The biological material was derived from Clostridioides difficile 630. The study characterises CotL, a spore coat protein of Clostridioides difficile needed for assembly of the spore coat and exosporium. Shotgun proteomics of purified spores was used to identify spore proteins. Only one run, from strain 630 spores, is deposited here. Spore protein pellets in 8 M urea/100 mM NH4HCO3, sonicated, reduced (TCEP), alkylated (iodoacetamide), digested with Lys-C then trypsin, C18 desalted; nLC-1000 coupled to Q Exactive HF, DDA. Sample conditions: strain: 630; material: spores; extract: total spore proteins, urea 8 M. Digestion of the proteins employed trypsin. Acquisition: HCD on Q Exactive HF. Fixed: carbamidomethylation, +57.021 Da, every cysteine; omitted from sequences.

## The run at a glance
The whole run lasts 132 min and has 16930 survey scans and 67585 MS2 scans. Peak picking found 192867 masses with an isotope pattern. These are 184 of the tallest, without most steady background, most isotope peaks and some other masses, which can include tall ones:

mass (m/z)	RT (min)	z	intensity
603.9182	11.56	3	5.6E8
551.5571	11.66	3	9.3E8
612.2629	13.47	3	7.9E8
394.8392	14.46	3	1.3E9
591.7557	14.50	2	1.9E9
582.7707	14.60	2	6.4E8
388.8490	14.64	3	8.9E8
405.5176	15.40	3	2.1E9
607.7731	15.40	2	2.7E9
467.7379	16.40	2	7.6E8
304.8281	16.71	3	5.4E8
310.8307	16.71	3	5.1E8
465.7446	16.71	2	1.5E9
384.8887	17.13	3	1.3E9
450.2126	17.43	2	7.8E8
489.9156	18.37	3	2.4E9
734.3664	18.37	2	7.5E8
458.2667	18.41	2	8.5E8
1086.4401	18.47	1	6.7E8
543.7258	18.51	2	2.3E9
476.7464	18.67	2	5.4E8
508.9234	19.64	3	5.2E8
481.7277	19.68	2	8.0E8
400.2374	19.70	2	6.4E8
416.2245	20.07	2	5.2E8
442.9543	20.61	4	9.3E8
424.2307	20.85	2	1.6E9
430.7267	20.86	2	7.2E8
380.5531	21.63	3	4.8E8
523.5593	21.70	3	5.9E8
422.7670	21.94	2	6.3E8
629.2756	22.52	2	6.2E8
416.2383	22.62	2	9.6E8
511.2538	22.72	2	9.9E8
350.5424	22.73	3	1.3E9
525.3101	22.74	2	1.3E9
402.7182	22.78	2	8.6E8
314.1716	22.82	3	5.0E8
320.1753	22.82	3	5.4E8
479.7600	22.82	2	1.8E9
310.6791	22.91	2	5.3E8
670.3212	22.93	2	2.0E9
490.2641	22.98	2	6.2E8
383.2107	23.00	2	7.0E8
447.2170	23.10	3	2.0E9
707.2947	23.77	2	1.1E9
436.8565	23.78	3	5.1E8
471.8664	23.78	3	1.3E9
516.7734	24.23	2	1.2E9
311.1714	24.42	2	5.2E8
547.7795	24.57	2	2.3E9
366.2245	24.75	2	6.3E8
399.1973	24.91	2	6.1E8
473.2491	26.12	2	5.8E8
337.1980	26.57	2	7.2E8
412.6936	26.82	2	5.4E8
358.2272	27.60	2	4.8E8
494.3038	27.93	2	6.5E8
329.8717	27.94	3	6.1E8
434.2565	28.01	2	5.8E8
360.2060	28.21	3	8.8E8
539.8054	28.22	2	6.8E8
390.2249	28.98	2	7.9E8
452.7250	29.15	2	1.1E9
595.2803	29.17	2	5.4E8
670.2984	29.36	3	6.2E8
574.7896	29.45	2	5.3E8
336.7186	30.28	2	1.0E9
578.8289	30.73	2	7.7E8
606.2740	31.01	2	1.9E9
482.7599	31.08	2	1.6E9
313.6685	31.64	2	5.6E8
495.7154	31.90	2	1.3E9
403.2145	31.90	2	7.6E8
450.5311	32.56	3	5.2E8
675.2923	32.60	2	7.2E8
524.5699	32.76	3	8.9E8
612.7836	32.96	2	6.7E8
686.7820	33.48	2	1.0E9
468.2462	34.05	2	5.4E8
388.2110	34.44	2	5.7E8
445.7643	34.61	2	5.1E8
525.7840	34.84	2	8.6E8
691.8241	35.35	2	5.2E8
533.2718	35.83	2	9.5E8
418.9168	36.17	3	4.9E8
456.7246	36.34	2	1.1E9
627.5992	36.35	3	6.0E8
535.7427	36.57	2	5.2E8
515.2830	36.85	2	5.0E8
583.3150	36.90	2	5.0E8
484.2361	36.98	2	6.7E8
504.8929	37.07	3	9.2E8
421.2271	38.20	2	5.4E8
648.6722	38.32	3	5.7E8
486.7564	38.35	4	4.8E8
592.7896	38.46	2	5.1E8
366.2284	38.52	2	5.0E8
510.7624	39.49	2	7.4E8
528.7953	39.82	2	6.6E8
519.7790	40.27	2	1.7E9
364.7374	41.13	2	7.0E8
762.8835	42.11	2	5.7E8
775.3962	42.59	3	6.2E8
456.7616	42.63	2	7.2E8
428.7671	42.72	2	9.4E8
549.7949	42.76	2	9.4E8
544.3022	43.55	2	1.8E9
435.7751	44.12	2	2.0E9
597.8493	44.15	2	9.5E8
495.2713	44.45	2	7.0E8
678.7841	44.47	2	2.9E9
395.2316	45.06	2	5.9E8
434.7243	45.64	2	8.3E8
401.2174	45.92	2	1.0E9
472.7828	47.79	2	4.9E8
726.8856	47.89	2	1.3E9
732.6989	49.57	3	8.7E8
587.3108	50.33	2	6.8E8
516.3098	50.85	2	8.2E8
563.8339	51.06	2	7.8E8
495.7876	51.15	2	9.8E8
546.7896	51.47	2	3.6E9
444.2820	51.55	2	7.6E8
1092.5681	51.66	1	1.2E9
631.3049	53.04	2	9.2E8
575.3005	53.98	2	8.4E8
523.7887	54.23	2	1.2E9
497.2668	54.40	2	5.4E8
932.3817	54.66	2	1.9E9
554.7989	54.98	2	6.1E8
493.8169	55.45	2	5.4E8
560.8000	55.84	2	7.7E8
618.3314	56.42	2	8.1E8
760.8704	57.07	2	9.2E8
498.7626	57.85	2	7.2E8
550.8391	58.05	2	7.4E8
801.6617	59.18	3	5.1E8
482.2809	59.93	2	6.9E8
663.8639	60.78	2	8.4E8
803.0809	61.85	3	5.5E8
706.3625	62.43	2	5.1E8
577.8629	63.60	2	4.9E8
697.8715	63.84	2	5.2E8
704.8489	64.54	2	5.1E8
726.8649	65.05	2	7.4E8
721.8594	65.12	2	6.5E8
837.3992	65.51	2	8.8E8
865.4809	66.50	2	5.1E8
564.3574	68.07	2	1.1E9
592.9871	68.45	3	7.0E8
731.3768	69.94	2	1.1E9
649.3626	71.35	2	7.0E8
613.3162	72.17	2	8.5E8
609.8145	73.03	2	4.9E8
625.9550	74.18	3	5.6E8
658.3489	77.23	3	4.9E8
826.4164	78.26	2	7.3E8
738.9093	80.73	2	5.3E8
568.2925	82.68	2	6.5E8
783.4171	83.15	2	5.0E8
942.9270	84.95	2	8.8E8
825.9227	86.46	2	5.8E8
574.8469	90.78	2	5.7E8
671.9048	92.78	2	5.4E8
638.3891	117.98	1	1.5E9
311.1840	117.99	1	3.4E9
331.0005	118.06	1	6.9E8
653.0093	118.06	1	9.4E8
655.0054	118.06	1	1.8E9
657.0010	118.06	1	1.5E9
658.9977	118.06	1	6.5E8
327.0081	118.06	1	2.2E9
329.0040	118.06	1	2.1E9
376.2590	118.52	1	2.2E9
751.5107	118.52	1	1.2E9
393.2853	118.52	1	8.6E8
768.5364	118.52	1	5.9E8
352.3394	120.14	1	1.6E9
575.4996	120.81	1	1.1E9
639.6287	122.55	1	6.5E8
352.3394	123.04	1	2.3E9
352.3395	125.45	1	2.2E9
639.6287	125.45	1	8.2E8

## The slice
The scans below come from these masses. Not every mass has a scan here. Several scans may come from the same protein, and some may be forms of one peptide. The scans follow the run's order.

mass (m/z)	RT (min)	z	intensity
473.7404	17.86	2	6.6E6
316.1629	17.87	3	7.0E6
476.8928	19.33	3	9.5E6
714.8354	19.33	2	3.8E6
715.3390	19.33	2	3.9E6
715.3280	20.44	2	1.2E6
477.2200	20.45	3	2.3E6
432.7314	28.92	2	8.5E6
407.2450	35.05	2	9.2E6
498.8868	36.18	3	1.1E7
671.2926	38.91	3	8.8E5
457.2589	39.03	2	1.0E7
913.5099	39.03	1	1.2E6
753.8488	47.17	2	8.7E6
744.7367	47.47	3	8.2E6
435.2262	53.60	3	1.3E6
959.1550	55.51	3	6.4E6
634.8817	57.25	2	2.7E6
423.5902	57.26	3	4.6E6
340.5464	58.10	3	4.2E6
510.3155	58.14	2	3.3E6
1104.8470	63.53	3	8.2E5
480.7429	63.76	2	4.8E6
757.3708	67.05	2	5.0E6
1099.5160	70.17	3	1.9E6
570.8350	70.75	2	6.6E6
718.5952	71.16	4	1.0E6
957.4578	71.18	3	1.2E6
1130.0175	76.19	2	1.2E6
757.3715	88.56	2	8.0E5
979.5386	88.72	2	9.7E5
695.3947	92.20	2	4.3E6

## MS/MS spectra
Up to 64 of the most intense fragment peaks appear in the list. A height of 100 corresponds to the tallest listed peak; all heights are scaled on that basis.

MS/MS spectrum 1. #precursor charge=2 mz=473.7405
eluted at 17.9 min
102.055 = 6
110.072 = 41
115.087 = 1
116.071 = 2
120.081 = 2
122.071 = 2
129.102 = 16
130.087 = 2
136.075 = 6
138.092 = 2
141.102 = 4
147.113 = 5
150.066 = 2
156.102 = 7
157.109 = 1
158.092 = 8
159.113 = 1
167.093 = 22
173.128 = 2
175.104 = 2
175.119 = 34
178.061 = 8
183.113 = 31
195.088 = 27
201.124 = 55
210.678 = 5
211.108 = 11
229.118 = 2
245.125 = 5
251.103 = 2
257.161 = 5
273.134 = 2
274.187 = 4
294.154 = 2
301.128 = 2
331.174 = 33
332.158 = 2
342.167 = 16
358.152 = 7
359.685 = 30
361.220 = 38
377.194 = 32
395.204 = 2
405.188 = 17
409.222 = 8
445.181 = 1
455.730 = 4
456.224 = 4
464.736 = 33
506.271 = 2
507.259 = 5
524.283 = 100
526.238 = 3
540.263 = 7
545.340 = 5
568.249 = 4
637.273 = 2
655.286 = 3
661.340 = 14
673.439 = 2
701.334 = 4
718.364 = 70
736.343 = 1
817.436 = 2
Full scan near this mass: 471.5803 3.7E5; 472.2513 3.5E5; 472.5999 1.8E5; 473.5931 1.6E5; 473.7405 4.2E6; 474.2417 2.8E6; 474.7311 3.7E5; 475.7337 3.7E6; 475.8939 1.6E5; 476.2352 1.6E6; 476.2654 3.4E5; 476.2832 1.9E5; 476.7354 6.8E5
Best candidate: EVGHYSVR
Match confidence: 99%
Fragment ions: y1 175.119, y2 274.187, y3 361.220, y4 524.283, y5 661.340, y5(2+) 331.174, y6 718.364, y6(2+) 359.685, y7 817.436, y7(2+) 409.222, b2 229.118, y1-18 157.109, y1-17 158.092, y2-17 257.161, y4-18 506.271, y4-17 507.259, y6-17 701.334, b2-18 211.108, b4-18 405.188, b5-18 568.249, b6-18 655.286, a1 102.055, a2 201.124, precursor-18(2+) 464.736, int(GH-28) 167.093, int(GH) 195.088, int(YS) 251.103, int(HY-28) 273.134, int(VGH) 294.154, int(HY) 301.128, int(GHY) 358.152, int(GHYS) 445.181, immonium H 110.072, immonium Y 136.075

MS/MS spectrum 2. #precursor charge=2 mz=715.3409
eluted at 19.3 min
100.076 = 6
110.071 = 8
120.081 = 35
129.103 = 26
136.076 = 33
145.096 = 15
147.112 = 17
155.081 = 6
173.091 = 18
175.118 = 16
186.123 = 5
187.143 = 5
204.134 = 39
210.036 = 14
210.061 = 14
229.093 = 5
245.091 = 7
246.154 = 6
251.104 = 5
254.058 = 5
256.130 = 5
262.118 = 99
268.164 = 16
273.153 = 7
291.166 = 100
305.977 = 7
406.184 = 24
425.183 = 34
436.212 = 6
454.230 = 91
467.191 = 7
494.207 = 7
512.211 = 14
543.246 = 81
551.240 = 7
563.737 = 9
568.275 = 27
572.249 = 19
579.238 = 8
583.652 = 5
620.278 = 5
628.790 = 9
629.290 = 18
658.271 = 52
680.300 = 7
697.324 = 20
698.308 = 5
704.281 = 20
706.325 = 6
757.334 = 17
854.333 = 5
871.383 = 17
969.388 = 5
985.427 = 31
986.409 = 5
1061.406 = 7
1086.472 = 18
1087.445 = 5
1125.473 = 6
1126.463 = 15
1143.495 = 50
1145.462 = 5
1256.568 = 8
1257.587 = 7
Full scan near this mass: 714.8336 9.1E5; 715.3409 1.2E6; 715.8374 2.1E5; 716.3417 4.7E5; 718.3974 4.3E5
Best candidate: ATIGTNNVDHCAR selected as M+1
Match confidence: 99%
Fragment ions: y1 175.118, y2 246.154, y3 406.184, y4 543.246, y5 658.271, y6 757.334, y7 871.383, y8 985.427, y9 1086.472, y10 1143.495, y10(2+) 572.249, y11 1256.568, y11(2+) 628.790, b2 173.091, y10-18 1125.473, y10-17 1126.463, y10-17(2+) 563.737, y11-17(2+) 620.278, b2-18 155.081, b3-18 268.164, a2 145.096, precursor-17(2+) 706.325, immonium H 110.071, y11(2+) M+1 629.290

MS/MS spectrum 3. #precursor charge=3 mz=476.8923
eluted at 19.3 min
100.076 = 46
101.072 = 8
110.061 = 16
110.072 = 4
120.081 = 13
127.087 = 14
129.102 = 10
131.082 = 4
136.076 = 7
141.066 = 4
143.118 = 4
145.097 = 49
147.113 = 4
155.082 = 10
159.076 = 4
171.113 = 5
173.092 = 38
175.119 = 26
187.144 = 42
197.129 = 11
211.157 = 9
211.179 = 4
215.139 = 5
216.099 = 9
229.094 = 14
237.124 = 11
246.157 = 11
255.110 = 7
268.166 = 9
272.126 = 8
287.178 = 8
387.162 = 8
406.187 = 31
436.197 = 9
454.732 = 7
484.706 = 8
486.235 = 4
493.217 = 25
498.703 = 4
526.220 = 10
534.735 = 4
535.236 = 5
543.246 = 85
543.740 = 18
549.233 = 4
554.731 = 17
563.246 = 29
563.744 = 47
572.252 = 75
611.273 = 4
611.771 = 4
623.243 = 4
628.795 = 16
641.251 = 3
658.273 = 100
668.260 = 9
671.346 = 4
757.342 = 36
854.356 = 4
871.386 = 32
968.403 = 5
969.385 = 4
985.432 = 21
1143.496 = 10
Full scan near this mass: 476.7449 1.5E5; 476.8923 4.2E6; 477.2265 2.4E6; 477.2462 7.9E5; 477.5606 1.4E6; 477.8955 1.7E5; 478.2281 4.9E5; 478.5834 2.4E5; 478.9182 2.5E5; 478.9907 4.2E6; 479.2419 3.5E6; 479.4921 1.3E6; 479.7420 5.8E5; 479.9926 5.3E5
Best candidate: ATIGTNNVDHCAR
Match confidence: 99%
Fragment ions: y1 175.119, y2 246.157, y3 406.187, y4 543.246, y4(2+) 272.126, y5 658.273, y6 757.342, y7 871.386, y7(2+) 436.197, y8 985.432, y8(2+) 493.217, y9(2+) 543.740, y10 1143.496, y10(2+) 572.252, y11(2+) 628.795, b2 173.092, y4-17 526.220, y5-17 641.251, y7-17 854.356, y8-17 968.403, y8-17(2+) 484.706, y9-18(2+) 534.735, y10-18(2+) 563.246, y10-17(2+) 563.744, b2-18 155.082, b3-18 268.166, a2 145.097, int(GT-28) 131.082, int(GT-18) 141.066, int(IG-28) 143.118, int(GT) 159.076, int(IG) 171.113, int(TI-28) 187.144, int(TI-18) 197.129, int(TI) 215.139, int(TN) 216.099, int(NN) 229.094, int(GTNN) 387.162, immonium H 110.072, y9-18(2+) M+1 535.236

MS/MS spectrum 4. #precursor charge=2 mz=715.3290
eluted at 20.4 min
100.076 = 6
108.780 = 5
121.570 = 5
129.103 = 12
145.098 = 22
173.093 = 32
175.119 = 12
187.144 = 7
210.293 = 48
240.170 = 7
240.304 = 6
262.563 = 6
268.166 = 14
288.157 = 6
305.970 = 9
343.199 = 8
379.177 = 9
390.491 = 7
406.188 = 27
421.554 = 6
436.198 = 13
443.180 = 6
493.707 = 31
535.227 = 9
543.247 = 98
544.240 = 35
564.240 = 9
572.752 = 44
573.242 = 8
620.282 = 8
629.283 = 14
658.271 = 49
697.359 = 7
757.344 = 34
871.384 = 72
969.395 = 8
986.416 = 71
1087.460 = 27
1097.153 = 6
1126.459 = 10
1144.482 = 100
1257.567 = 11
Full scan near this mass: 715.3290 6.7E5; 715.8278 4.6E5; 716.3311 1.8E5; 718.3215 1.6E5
Relative to scan 3, the neutral mass is about 0.99 Da heavier. The peaks in common include that scan's b2, y1, y3, y4, y5, y6, y7 and y7(2+). Shifted by that mass, divided by the ion's charge: scan 3's y8 to 986.416, y8(2+) to 493.707, y9(2+) to 544.240, y10 to 1144.482, y10(2+) to 572.752.
Best candidate: ATIGTN(deam)NVDHCAR
Match confidence: 99%
Fragment ions: y1 175.119, y3 406.188, y4 543.247, y5 658.271, y6 757.344, y6(2+) 379.177, y7 871.384, y7(2+) 436.198, y8 986.416, y8(2+) 493.707, y9 1087.460, y9(2+) 544.240, y10 1144.482, y10(2+) 572.752, y11 1257.567, y11(2+) 629.283, b2 173.093, b4 343.199, y8-17 969.395, y9-18(2+) 535.227, y10-18 1126.459, y10-17(2+) 564.240, y11-18(2+) 620.282, b3-18 268.166, a2 145.098

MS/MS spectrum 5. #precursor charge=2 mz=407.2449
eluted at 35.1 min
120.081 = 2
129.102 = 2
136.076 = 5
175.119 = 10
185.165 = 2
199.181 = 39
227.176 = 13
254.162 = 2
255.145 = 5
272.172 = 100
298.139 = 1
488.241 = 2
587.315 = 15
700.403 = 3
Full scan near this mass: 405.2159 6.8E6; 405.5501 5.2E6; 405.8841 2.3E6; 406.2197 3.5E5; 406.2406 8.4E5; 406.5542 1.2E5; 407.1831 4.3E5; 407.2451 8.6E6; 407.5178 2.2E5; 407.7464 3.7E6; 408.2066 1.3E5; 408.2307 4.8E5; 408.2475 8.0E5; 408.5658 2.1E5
Best candidate: LIVTDPR
Match confidence: 99%
Fragment ions: y1 175.119, y2 272.172, y4 488.241, y5 587.315, y6 700.403, b2 227.176, y2-18 254.162, y2-17 255.145, a2 199.181

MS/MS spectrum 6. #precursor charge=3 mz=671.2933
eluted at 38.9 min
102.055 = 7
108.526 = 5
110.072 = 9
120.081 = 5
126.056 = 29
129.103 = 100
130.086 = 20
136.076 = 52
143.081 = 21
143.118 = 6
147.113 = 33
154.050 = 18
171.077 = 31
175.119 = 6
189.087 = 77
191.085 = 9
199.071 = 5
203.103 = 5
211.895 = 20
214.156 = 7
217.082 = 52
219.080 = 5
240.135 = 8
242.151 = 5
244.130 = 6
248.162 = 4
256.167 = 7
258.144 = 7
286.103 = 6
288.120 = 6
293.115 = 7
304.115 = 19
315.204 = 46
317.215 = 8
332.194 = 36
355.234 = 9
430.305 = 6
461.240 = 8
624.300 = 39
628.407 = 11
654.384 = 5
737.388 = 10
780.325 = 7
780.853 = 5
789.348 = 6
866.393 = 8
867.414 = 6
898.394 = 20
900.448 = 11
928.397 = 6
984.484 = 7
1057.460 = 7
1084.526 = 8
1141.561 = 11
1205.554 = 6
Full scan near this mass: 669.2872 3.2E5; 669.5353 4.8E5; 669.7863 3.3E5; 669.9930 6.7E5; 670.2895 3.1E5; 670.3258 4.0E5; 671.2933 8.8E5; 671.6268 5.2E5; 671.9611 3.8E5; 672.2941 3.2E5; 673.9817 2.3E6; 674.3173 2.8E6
Best candidate: SESMEDKGTM(ox)YLYEGQK
Match confidence: 95%
Fragment ions: y1 147.113, y3 332.194, y4 461.240, y5 624.300, y6 737.388, y7 900.448, y10 1205.554, y15(2+) 898.394, b2 217.082, b3 304.115, y1-18 129.103, y1-17 130.086, y2-17 258.144, y10-64 1141.561, y13-17(2+) 780.853, b2-18 199.071, b3-18 286.103, a2 189.087, int(SM-28) 191.085, int(SM) 219.080, int(DK) 244.130, int(YE) 293.115, immonium E 102.055, immonium Y 136.076

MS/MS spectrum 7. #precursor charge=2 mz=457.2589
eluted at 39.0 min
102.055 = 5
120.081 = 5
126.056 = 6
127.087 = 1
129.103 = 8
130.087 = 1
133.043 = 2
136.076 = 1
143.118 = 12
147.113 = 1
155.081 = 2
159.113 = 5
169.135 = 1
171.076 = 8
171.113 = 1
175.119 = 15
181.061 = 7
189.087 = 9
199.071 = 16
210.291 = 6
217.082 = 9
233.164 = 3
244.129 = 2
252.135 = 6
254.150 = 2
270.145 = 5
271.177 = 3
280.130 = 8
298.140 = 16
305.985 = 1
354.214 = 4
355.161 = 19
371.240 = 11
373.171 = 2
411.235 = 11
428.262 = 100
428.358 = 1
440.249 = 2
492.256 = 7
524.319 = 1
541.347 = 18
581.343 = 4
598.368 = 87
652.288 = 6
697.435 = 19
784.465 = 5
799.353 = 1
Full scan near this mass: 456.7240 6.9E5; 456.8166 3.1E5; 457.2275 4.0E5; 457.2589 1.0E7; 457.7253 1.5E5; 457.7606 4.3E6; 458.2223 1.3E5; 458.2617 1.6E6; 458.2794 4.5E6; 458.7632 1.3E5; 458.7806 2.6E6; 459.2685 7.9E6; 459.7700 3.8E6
Best candidate: ESVGIGPVR
Match confidence: 99%
Fragment ions: y1 175.119, y3 371.240, y4 428.262, y5 541.347, y5(2+) 271.177, y6 598.368, y7 697.435, y8 784.465, b2 217.082, b4 373.171, y3-17 354.214, y4-17 411.235, y5-17 524.319, y6-17 581.343, b2-18 199.071, b3-18 298.140, b4-18 355.161, a1 102.055, a2 189.087, int(GP-28) 127.087, int(GI-28) 143.118, int(GP) 155.081, int(GI) 171.113, int(SVG) 244.129, int(GPV) 254.150

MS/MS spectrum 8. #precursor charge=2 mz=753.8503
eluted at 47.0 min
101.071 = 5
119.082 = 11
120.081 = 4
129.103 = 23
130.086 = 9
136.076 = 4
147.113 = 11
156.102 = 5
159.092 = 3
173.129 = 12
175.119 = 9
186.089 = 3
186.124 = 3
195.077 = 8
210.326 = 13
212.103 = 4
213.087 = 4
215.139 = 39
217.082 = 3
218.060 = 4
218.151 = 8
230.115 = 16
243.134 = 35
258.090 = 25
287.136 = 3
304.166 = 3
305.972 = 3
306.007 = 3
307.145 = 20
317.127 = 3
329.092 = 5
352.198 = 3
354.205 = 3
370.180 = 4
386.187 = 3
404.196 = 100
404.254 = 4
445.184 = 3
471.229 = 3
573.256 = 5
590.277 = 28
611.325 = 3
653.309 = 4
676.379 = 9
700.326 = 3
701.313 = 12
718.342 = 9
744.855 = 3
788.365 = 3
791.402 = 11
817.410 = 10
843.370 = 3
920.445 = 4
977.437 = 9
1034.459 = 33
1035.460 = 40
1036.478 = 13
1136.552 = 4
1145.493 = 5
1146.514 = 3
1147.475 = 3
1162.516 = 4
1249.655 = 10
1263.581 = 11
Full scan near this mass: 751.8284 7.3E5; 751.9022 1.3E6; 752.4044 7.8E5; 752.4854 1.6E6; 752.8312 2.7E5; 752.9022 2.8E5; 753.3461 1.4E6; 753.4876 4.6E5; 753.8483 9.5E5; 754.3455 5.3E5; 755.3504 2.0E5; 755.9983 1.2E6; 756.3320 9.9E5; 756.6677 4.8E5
Best candidate: IETQGCVQWPCK selected as M+1
Match confidence: 99%
Fragment ions: y1 147.113, y2 307.145, y3 404.196, y4 590.277, y5 718.342, y6 817.410, y7 977.437, y8 1034.459, y9 1162.516, y10 1263.581, b2 243.134, b7 788.365, y1-18 129.103, y1-17 130.086, y3-18 386.187, y4-17 573.256, y5-17 701.313, y9-17 1145.493, a2 215.139, int(QG) 186.089, int(TQ-18) 212.103, int(GC) 218.060, int(TQ) 230.115, int(PC) 258.090, int(TQG) 287.136, int(GCV) 317.127, immonium Q 101.071, immonium W 159.092, y8 M+1 1035.460

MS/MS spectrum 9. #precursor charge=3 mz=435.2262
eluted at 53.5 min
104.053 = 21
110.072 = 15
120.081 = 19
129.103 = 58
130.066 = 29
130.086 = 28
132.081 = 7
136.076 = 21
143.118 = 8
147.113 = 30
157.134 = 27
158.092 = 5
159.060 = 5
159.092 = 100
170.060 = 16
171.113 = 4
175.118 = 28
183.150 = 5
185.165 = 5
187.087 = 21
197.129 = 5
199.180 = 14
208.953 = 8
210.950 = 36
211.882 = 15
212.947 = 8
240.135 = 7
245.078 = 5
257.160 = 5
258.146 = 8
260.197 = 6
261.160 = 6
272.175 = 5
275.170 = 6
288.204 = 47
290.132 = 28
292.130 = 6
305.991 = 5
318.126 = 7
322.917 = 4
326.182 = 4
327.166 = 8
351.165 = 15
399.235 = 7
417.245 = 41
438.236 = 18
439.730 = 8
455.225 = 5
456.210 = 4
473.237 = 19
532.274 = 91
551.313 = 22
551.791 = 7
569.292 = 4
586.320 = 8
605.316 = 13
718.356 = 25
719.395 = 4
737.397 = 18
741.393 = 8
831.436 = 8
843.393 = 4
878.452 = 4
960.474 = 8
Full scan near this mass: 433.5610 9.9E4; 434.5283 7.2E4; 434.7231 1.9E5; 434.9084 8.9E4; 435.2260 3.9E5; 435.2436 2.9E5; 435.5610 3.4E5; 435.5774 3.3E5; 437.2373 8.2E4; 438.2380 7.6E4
Best candidate: NTKEIWDELR
Match confidence: 99%
Fragment ions: y1 175.118, y2 288.204, y3 417.245, y4 532.274, y5 718.356, y6 831.436, y7 960.474, b4 473.237, b5 586.320, y1-17 158.092, y3-18 399.235, y5-17(2+) 351.165, b3-18 326.182, b3-17 327.166, b4-18 455.225, b4-17 456.210, b5-17 569.292, int(KE-18) 240.135, int(DE) 245.078, int(KE) 258.146, immonium W 159.092

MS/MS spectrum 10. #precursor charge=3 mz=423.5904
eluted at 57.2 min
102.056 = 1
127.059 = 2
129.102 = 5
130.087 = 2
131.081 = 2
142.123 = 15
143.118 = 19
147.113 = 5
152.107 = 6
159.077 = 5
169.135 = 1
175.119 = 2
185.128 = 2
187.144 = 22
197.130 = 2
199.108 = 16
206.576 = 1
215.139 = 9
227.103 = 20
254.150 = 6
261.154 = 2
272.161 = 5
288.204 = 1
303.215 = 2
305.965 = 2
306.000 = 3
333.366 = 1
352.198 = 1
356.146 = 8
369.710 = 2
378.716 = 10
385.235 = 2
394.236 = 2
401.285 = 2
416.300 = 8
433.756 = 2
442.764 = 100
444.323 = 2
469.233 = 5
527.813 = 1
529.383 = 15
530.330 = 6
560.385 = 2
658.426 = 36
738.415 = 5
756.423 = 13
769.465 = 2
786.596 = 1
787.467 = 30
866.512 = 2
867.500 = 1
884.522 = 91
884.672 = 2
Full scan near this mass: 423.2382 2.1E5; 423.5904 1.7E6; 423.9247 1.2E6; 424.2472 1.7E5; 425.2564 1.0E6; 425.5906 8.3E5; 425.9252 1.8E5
Best candidate: ITGIPEELIRK
Match confidence: 99%
Fragment ions: y1 147.113, y2 303.215, y3 416.300, y4 529.383, y5 658.426, y6 787.467, y6(2+) 394.236, y7 884.522, y7(2+) 442.764, y9(2+) 527.813, b2 215.139, b3 272.161, y1-18 129.102, y1-17 130.087, y6-18 769.465, y6-18(2+) 385.235, y7-18 866.512, y7-17 867.500, y7-18(2+) 433.756, b2-18 197.130, b3-18 254.150, a2 187.144, int(TG-28) 131.081, int(TG) 159.077, int(PE-28) 199.108, int(PE) 227.103, int(PEE) 356.146, int(IPEE) 469.233, int(PEELIR) 738.415, immonium E 102.056

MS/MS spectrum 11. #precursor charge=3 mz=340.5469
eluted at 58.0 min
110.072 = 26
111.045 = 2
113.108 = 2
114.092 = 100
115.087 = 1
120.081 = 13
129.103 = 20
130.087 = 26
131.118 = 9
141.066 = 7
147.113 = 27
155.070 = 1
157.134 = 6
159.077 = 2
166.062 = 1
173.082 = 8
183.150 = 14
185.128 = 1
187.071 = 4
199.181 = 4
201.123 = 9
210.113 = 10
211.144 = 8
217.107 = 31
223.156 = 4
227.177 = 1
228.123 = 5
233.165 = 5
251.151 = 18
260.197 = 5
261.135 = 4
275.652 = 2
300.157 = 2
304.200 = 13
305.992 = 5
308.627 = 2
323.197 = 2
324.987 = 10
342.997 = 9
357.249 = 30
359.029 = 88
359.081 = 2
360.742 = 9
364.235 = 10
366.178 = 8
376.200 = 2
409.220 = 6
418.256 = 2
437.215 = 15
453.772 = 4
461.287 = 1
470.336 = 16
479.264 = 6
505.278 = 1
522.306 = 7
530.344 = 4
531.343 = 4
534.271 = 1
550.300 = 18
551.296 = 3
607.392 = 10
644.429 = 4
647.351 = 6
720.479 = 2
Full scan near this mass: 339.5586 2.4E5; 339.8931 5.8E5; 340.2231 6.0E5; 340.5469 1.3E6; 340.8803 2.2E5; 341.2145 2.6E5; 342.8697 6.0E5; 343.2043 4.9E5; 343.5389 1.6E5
Best candidate: IADIHLPIK
Match confidence: 99%
Fragment ions: y1 147.113, y2 260.197, y3 357.249, y4 470.336, y5 607.392, y5(2+) 304.200, y6 720.479, y6(2+) 360.742, y7(2+) 418.256, y8(2+) 453.772, b2 185.128, b3 300.157, b5 550.300, b5(2+) 275.652, y1-18 129.103, y1-17 130.087, a2 157.134, a5 522.306, int(IHL) 364.235, int(DIH) 366.178, int(ADIH) 437.215, int(IHLP) 461.287, int(DIHL) 479.264, immonium H 110.072

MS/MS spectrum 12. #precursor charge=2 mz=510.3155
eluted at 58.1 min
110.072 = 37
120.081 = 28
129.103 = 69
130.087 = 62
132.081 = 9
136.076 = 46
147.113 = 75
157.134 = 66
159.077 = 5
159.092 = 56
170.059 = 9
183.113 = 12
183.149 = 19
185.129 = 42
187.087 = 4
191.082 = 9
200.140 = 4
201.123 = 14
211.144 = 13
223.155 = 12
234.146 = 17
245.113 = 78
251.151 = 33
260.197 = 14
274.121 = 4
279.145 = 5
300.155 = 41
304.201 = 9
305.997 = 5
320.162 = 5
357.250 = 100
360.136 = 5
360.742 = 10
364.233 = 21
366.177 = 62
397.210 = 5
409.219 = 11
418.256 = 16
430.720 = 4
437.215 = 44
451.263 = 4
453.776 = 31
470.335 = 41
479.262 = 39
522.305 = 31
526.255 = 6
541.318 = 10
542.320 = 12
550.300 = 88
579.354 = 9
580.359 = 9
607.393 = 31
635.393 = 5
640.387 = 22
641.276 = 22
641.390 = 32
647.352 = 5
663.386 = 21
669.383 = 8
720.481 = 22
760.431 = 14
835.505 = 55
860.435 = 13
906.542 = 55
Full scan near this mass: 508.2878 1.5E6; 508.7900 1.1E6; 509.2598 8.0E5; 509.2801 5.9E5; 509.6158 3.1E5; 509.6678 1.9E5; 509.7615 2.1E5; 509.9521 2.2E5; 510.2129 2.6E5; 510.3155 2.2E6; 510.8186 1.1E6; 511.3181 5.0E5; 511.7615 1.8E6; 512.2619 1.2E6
The same neutral mass as scan 11, in a different charge state and at about the same time. Shared peaks include that scan's y3, y4, y5, y5(2+), y6, y6(2+), y7(2+) and y8(2+).
Best candidate: IADIHLPIK
Match confidence: 99%
Fragment ions: y1 147.113, y2 260.197, y3 357.250, y4 470.335, y5 607.393, y5(2+) 304.201, y6 720.481, y6(2+) 360.742, y7 835.505, y7(2+) 418.256, y8 906.542, y8(2+) 453.776, b2 185.129, b3 300.155, b5 550.300, b6 663.386, b7 760.431, y1-18 129.103, y1-17 130.087, a2 157.134, a5 522.305, a6 635.393, int(LP-28) 183.149, int(LP) 211.144, int(IH-28) 223.155, int(IH) 251.151, int(IHL) 364.233, int(DIH) 366.177, int(ADIH) 437.215, int(DIHL) 479.262, immonium H 110.072

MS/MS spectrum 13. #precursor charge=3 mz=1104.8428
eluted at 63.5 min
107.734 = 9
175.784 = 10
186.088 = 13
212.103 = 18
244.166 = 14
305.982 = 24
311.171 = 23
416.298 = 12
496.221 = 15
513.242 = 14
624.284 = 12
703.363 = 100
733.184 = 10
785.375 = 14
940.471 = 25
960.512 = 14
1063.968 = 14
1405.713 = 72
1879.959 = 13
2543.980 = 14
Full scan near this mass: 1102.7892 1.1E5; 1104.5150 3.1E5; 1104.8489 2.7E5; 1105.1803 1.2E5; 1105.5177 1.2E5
Best candidate: GQNNVQGACDM(ox)GALPN(deam)VYPGYQNVTDDKIR selected as M+1
Match confidence: 55%
Fragment ions: y3 416.298, y8 960.512, y12 1405.713, y12(2+) 703.363, y16(2+) 940.471, b2 186.088, b5 513.242, b5-17 496.221

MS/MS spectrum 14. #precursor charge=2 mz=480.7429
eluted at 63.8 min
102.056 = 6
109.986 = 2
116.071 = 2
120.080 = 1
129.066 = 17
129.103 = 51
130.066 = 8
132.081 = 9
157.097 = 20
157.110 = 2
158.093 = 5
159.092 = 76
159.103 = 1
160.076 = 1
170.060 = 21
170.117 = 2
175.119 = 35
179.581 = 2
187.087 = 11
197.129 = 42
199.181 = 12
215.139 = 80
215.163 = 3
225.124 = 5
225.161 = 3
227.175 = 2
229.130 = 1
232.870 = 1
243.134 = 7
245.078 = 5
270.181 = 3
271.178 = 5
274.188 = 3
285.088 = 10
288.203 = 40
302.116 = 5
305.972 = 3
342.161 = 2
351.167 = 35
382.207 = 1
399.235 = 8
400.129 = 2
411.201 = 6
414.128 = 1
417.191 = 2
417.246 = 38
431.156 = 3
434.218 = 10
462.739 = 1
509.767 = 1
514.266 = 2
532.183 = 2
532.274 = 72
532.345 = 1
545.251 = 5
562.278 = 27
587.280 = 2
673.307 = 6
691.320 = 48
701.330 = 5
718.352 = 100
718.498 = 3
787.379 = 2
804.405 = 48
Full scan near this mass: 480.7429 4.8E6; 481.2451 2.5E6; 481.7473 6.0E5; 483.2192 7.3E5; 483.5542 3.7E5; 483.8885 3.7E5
Against scan 9, the neutral mass is about 343.19 Da lighter. Shared peaks include that scan's y1, y2, y3, y4 and y5. Shifted by that mass: scan 9's b5 to 243.134 (b2 here).
Best candidate: EIWDELR
Match confidence: 99%
Fragment ions: y1 175.119, y2 288.203, y3 417.246, y4 532.274, y5 718.352, b2 243.134, y1-18 157.110, y1-17 158.093, y2-17 271.178, y3-18 399.235, y4-18 514.266, y5-17 701.330, y5-17(2+) 351.167, b2-18 225.124, b3-18 411.201, a1 102.056, a2 215.139, int(DE) 245.078, int(WD) 302.116, int(WDE) 431.156, immonium W 159.092

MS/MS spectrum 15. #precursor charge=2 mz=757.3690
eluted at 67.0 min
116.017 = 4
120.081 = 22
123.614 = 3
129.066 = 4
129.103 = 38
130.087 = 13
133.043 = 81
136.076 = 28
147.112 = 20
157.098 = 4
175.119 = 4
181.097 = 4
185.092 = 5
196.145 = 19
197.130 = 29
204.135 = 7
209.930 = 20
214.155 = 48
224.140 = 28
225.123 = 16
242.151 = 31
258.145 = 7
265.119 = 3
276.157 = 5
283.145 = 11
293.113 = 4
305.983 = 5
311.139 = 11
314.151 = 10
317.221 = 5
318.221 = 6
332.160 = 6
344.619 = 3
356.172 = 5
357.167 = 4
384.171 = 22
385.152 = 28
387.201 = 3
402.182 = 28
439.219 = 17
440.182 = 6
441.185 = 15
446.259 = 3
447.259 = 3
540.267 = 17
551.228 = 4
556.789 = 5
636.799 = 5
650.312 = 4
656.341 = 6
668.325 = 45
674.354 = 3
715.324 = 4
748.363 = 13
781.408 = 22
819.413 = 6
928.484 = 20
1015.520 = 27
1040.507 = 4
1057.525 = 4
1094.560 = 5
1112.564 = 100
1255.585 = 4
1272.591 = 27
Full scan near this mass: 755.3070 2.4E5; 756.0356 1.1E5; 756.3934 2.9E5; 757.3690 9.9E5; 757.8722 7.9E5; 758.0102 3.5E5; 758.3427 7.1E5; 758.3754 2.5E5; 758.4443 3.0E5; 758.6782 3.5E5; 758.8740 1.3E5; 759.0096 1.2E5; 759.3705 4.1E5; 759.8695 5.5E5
Best candidate: QLCPSFLGATYEK
Match confidence: 99%
Fragment ions: y1 147.112, y2 276.157, y3 439.219, y4 540.267, y6 668.325, y7 781.408, y8 928.484, y9 1015.520, y10 1112.564, y10(2+) 556.789, y11 1272.591, y11(2+) 636.799, b2 242.151, b3 402.182, y1-18 129.103, y1-17 130.087, y2-18 258.145, y6-18 650.312, y10-18 1094.560, y11-17 1255.585, b2-18 224.140, b2-17 225.123, b3-18 384.171, b3-17 385.152, b6-18 715.324, b10-18 1057.525, a2 214.155, precursor-18(2+) 748.363, int(GA) 129.066, int(PS-28) 157.098, int(PS) 185.092, int(TY) 265.119, int(YE) 293.113, int(PSF-18) 314.151, int(PSF) 332.160, immonium F 120.081, immonium C(cam) 133.043, immonium Y 136.076

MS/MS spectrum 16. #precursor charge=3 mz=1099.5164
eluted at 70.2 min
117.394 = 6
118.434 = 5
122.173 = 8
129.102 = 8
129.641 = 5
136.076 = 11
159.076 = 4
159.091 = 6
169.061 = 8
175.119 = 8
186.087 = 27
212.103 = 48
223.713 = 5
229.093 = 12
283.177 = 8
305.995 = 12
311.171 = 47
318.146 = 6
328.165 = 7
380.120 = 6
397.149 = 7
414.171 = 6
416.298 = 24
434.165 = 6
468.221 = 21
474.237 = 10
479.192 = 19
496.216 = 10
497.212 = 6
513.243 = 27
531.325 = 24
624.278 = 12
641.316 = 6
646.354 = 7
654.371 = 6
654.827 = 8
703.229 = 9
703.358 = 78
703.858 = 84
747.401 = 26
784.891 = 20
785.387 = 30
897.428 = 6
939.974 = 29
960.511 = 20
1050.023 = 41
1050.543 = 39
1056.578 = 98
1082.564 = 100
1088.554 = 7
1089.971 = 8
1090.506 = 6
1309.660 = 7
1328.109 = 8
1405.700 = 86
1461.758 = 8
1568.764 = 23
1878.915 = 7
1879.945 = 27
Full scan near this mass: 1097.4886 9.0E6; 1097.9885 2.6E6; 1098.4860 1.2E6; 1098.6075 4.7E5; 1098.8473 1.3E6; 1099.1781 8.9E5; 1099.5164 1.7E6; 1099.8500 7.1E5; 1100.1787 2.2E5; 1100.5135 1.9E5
Best candidate: GQNNVQGACDMGALPNVYPGYQNVTDDKIR selected as M+2
Match confidence: 90%
Fragment ions: y1 175.119, y3 416.298, y4 531.325, y5 646.354, y6 747.401, y8 960.511, y9 1088.554, y11(2+) 654.827, y12 1405.700, y12(2+) 703.358, y13 1568.764, y13(2+) 784.891, y16 1878.915, y16(2+) 939.974, b2 186.087, b4 414.171, b5 513.243, b2-17 169.061, b4-17 397.149, b5-17 496.216, b6-17 624.278, int(PNV) 311.171, int(YPG) 318.146, int(PNVY) 474.237, immonium Y 136.076, y12(2+) M+1 703.858, y13(2+) M+1 785.387

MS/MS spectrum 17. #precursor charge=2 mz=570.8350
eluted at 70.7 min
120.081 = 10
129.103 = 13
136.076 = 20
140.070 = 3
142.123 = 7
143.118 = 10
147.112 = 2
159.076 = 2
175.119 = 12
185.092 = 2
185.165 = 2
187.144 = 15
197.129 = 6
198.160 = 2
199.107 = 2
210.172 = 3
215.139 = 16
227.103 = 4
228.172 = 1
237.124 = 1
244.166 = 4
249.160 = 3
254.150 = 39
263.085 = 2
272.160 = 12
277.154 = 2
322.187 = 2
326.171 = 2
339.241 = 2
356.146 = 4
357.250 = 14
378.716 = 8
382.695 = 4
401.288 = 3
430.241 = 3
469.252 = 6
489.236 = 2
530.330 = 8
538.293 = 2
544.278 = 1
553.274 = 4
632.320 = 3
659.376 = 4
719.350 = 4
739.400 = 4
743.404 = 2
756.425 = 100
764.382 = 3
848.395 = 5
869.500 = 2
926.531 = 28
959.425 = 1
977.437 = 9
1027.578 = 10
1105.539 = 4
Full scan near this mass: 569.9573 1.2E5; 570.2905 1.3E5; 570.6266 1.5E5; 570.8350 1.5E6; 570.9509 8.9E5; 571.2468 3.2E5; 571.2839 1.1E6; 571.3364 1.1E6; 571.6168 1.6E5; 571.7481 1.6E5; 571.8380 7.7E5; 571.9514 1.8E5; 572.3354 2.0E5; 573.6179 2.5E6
Relative to scan 10, the neutral mass is about 128.09 Da lighter. The peaks in common include scan 10's b2 and b3. Shifted by that mass: that scan's y2 to 175.119 (y1 here), y4 to 401.288 (y3 here), y5 to 530.330 (y4 here), y6 to 659.376 (y5 here), y7 to 756.425 (y6 here).
Best candidate: ITGIPEELIR
Match confidence: 99%
Fragment ions: y1 175.119, y3 401.288, y4 530.330, y5 659.376, y6 756.425, y6(2+) 378.716, y8 926.531, y9 1027.578, b2 215.139, b3 272.160, y6-17 739.400, b2-18 197.129, b3-18 254.150, a2 187.144, a3 244.166, int(TG) 159.076, int(PE-28) 199.107, int(PE) 227.103, int(PEE) 356.146
Further peaks fit a co-eluting peptide: ETYLVKEESYFFR (3+), giving y2 322.187, y3 469.252, y4 632.320, y5 719.350, y6 848.395, y7 977.437, y8 1105.539

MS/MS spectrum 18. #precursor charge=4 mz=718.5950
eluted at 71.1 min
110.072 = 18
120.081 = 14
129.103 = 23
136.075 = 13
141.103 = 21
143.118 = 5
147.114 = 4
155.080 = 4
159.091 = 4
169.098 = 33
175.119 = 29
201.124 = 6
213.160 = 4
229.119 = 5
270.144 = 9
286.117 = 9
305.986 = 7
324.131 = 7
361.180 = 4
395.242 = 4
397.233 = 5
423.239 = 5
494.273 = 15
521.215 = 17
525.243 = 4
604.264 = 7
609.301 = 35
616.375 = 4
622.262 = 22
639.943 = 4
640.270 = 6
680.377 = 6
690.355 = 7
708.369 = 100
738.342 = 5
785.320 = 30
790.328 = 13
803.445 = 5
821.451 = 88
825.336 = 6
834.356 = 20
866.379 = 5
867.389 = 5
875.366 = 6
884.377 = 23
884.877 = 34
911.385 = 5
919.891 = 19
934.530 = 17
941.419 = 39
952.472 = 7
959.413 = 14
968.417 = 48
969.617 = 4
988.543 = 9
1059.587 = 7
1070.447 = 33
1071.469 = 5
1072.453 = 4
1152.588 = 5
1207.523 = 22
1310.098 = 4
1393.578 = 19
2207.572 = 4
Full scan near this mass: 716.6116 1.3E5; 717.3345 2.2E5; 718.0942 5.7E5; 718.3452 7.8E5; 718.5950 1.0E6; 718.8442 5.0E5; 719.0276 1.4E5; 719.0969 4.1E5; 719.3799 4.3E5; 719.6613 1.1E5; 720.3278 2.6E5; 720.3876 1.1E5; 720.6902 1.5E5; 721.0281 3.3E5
Best candidate: TALHADVILPATSWGEHEGVYTCADR selected as M+2
Match confidence: 99%
Fragment ions: y1 175.119, y3 361.180, y4 521.215, y5 622.262, y6 785.320, y7 884.377, y8 941.419, y9 1070.447, y10 1207.523, y10(2+) 604.264, y12 1393.578, y13(2+) 790.328, y16(2+) 919.891, y17(2+) 968.417, b4 423.239, b5 494.273, b6 609.301, b7 708.369, b8 821.451, b9 934.530, y7-18 866.379, y14-17(2+) 825.336, y15-18(2+) 875.366, y16-17(2+) 911.385, y17-18(2+) 959.413, b2-18 155.080, b7-18 690.355, b8-18 803.445, a4 395.242, a7 680.377, int(PA-28) 141.103, int(PA) 169.098, int(VI) 213.160, int(PAT) 270.144, int(HAD) 324.131, immonium H 110.072, immonium Y 136.075, immonium W 159.091, y7-18 M+1 867.389

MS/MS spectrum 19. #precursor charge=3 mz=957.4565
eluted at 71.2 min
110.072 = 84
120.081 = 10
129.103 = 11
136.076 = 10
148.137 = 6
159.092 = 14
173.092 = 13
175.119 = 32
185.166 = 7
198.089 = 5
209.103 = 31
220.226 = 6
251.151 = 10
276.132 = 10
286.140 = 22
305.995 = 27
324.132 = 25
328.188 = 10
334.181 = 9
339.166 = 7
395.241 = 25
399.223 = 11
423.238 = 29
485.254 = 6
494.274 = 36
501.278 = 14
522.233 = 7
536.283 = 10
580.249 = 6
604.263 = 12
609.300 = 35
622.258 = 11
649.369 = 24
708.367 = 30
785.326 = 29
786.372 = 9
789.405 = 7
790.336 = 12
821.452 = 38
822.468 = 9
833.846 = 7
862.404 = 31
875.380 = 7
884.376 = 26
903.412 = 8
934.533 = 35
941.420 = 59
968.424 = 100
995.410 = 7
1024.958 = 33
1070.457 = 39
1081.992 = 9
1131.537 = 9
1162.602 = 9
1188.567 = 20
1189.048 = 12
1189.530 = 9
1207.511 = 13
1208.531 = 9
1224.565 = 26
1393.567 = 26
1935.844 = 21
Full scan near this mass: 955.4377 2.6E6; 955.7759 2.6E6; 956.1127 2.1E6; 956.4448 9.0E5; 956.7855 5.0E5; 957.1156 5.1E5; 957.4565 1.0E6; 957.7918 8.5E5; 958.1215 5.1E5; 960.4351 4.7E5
Best candidate: TALHADVILPATSWGEHEGVYTCADR selected as M+1
Match confidence: 99%
Fragment ions: y1 175.119, y5 622.258, y6 785.326, y7 884.376, y8 941.420, y9 1070.457, y10 1207.511, y10(2+) 604.263, y12 1393.567, y13(2+) 790.336, y14(2+) 833.846, y17 1935.844, y17(2+) 968.424, y18(2+) 1024.958, y21(2+) 1188.567, b2 173.092, b4 423.238, b5 494.274, b6 609.300, b7 708.367, b8 821.452, b9 934.533, y15-18(2+) 875.380, a4 395.241, int(HA) 209.103, int(LH) 251.151, int(ADV) 286.140, int(HAD) 324.132, int(DVI) 328.188, int(ADVI) 399.223, immonium H 110.072, immonium Y 136.076, immonium W 159.092

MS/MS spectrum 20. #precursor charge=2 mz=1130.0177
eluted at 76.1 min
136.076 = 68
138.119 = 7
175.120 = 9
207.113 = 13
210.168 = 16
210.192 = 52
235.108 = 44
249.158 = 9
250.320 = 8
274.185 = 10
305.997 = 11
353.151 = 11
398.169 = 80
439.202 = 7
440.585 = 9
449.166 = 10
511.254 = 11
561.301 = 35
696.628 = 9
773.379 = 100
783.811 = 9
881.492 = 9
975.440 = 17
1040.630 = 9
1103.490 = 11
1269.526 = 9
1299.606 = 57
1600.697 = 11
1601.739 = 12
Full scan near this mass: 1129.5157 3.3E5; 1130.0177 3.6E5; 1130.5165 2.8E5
Best candidate: AYYIFGEDPVQSDPDASEVR selected as M+1
Match confidence: 99%
Fragment ions: y1 175.120, y2 274.185, y5 561.301, y7 773.379, y9 975.440, y10 1103.490, y12 1299.606, y15 1600.697, b2 235.108, b3 398.169, b4 511.254, a2 207.113, int(FGED) 449.166, immonium Y 136.076

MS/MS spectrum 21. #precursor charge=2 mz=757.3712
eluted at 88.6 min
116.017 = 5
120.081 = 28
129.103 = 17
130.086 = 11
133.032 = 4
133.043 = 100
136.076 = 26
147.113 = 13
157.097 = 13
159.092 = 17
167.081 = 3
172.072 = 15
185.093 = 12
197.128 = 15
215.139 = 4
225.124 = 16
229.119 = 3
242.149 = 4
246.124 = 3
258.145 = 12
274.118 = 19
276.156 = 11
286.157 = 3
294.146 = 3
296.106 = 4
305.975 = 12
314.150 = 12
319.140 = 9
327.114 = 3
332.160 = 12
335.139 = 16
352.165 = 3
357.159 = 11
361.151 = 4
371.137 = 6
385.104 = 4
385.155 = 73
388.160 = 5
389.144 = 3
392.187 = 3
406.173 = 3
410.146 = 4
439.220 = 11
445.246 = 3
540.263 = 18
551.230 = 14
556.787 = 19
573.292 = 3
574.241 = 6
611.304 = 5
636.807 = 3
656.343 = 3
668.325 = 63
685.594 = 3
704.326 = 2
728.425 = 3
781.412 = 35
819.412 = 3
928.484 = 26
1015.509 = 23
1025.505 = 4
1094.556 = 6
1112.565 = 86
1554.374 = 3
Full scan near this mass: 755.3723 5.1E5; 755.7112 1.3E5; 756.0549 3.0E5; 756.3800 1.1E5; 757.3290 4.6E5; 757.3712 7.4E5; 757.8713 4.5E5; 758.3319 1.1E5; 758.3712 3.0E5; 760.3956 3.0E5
Same precursor as scan 15, but 22 min later. Recurring here: scan 15's y4, y6, y7, y8, y9, y10, y10(2+) and y11(2+).
Best candidate: QLCPSFLGATYEK
Match confidence: 99%
Fragment ions: y1 147.113, y2 276.156, y3 439.220, y4 540.263, y5 611.304, y6 668.325, y7 781.412, y8 928.484, y9 1015.509, y10 1112.565, y10(2+) 556.787, y11(2+) 636.807, b2 242.149, y1-18 129.103, y1-17 130.086, y2-18 258.145, y10-18 1094.556, b2-17 225.124, b3-17 385.155, int(PS-28) 157.097, int(PS-18) 167.081, int(PS) 185.093, int(PSF-18) 314.150, int(PSF) 332.160, int(PSFL) 445.246, immonium F 120.081, immonium C(cam) 133.043, immonium Y 136.076

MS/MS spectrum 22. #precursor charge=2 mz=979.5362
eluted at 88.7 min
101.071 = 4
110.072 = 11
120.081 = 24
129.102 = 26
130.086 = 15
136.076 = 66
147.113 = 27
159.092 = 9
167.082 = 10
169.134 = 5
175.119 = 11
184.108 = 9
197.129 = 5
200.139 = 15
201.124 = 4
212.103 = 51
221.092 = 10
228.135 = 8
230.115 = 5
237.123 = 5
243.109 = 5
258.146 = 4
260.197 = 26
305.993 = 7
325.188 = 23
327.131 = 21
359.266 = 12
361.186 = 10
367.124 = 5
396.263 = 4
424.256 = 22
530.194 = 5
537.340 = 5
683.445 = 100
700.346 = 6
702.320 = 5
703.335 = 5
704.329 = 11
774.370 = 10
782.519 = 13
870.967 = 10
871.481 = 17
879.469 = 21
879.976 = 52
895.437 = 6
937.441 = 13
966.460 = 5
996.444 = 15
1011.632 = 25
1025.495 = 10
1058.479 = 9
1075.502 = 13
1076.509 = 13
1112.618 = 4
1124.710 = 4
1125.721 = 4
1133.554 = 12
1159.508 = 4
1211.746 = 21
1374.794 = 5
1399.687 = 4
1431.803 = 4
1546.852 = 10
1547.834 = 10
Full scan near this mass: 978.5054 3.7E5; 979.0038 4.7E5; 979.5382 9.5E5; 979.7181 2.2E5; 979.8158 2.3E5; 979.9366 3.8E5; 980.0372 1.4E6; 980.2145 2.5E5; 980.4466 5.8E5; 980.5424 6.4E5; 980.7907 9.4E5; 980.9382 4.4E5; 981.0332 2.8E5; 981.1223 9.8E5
Best candidate: LSPNN(deam)GYSLTQVPNLVLK
Match confidence: 98%
Fragment ions: y1 147.113, y2 260.197, y3 359.266, y6 683.445, y7 782.519, y9 1011.632, y10 1124.710, y11 1211.746, y12 1374.794, y13 1431.803, y14 1546.852, y16(2+) 879.469, b2 201.124, y1-18 129.102, y1-17 130.086, y16-17(2+) 870.967, int(VP-28) 169.134, int(PN-28) 184.108, int(VP) 197.129, int(QV-28) 200.139, int(PN) 212.103, int(GY) 221.092, int(QV) 228.135, int(TQ) 230.115, int(QVP) 325.188, int(PNN(deam)) 327.131, int(VPNL) 424.256, int(PNLVL) 537.340, immonium Q 101.071, immonium Y 136.076, y10 M+1 1125.721

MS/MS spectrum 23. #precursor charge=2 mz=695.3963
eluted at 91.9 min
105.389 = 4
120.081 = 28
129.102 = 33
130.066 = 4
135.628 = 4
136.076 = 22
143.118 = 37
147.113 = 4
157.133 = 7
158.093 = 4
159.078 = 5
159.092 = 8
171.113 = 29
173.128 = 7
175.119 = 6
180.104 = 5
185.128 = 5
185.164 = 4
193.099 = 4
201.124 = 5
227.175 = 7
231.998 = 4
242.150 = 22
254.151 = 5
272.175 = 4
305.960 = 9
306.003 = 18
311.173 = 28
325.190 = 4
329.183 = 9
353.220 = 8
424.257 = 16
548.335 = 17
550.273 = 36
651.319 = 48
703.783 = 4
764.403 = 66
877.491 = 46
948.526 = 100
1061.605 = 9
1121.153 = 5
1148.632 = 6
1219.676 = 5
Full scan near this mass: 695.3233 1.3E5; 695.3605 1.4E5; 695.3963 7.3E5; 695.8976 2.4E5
Best candidate: GLASIALLTGNFGR
Match confidence: 99%
Fragment ions: y1 175.119, y5 550.273, y6 651.319, y7 764.403, y8 877.491, y9 948.526, y10 1061.605, y11 1148.632, y12 1219.676, b2 171.113, b3 242.150, b4 329.183, y1-17 158.093, b4-18 311.173, b5-18 424.257, a2 143.118, int(LA-28) 157.133, int(AS) 159.078, int(SI-28) 173.128, int(LA) 185.128, int(SI) 201.124, int(LL) 227.175, immonium F 120.081

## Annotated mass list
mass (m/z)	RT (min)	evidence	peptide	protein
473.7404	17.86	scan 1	EVGHYSVR	fdhF
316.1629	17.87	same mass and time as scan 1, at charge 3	EVGHYSVR	fdhF
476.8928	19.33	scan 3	ATIGTNNVDHCAR	fdhF
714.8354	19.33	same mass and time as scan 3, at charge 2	ATIGTNNVDHCAR	fdhF
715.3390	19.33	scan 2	ATIGTNNVDHCAR selected as M+1	fdhF
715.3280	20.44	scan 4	ATIGTN(deam)NVDHCAR	fdhF
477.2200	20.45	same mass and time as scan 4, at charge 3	ATIGTN(deam)NVDHCAR	fdhF
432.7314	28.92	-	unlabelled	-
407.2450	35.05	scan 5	LIVTDPR	fdhF
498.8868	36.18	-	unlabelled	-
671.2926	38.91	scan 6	SESMEDKGTM(ox)YLYEGQK	fdhF
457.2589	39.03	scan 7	ESVGIGPVR	fdhF
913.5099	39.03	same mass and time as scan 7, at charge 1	ESVGIGPVR	fdhF
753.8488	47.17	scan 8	IETQGCVQWPCK selected as M+1	fdhF
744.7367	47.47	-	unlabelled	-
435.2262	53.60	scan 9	NTKEIWDELR	fdhF
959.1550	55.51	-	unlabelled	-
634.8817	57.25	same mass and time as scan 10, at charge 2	ITGIPEELIRK	fdhF
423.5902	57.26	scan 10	ITGIPEELIRK	fdhF
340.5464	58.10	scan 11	IADIHLPIK	fdhF
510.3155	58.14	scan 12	IADIHLPIK	fdhF
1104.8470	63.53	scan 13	GQNNVQGACDM(ox)GALPN(deam)VYPGYQNVTDDKIR selected as M+1 (uncertain)	fdhF, if the peptide is right
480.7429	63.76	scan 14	EIWDELR	fdhF
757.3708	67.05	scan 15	QLCPSFLGATYEK	fdhF
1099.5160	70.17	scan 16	GQNNVQGACDMGALPNVYPGYQNVTDDKIR selected as M+2	fdhF
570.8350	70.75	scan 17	ITGIPEELIR	fdhF
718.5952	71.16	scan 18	TALHADVILPATSWGEHEGVYTCADR selected as M+2	fdhF
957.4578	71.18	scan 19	TALHADVILPATSWGEHEGVYTCADR selected as M+1	fdhF
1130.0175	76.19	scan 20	AYYIFGEDPVQSDPDASEVR selected as M+1	fdhF
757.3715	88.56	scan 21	QLCPSFLGATYEK	fdhF
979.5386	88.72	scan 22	LSPNN(deam)GYSLTQVPNLVLK	fdhF
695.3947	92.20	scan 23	GLASIALLTGNFGR	fdhF

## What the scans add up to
- Scans 1, 2, 3, 4, 5, 6, 7, 8, 9, 10, 11, 12, 14, 15, 16, 17, 18, 19, 20, 21, 22 and 23: 17 peptides of Formate dehydrogenase-H (Selenocysteine) (fdhF, Q180G2). These scans cover residues 125-137, 197-203, 210-218, 269-279, 310-362, 373-390, 396-415, 434-459, 496-547 and 582-589 of its 714 residues. Scan 13 may belong here too.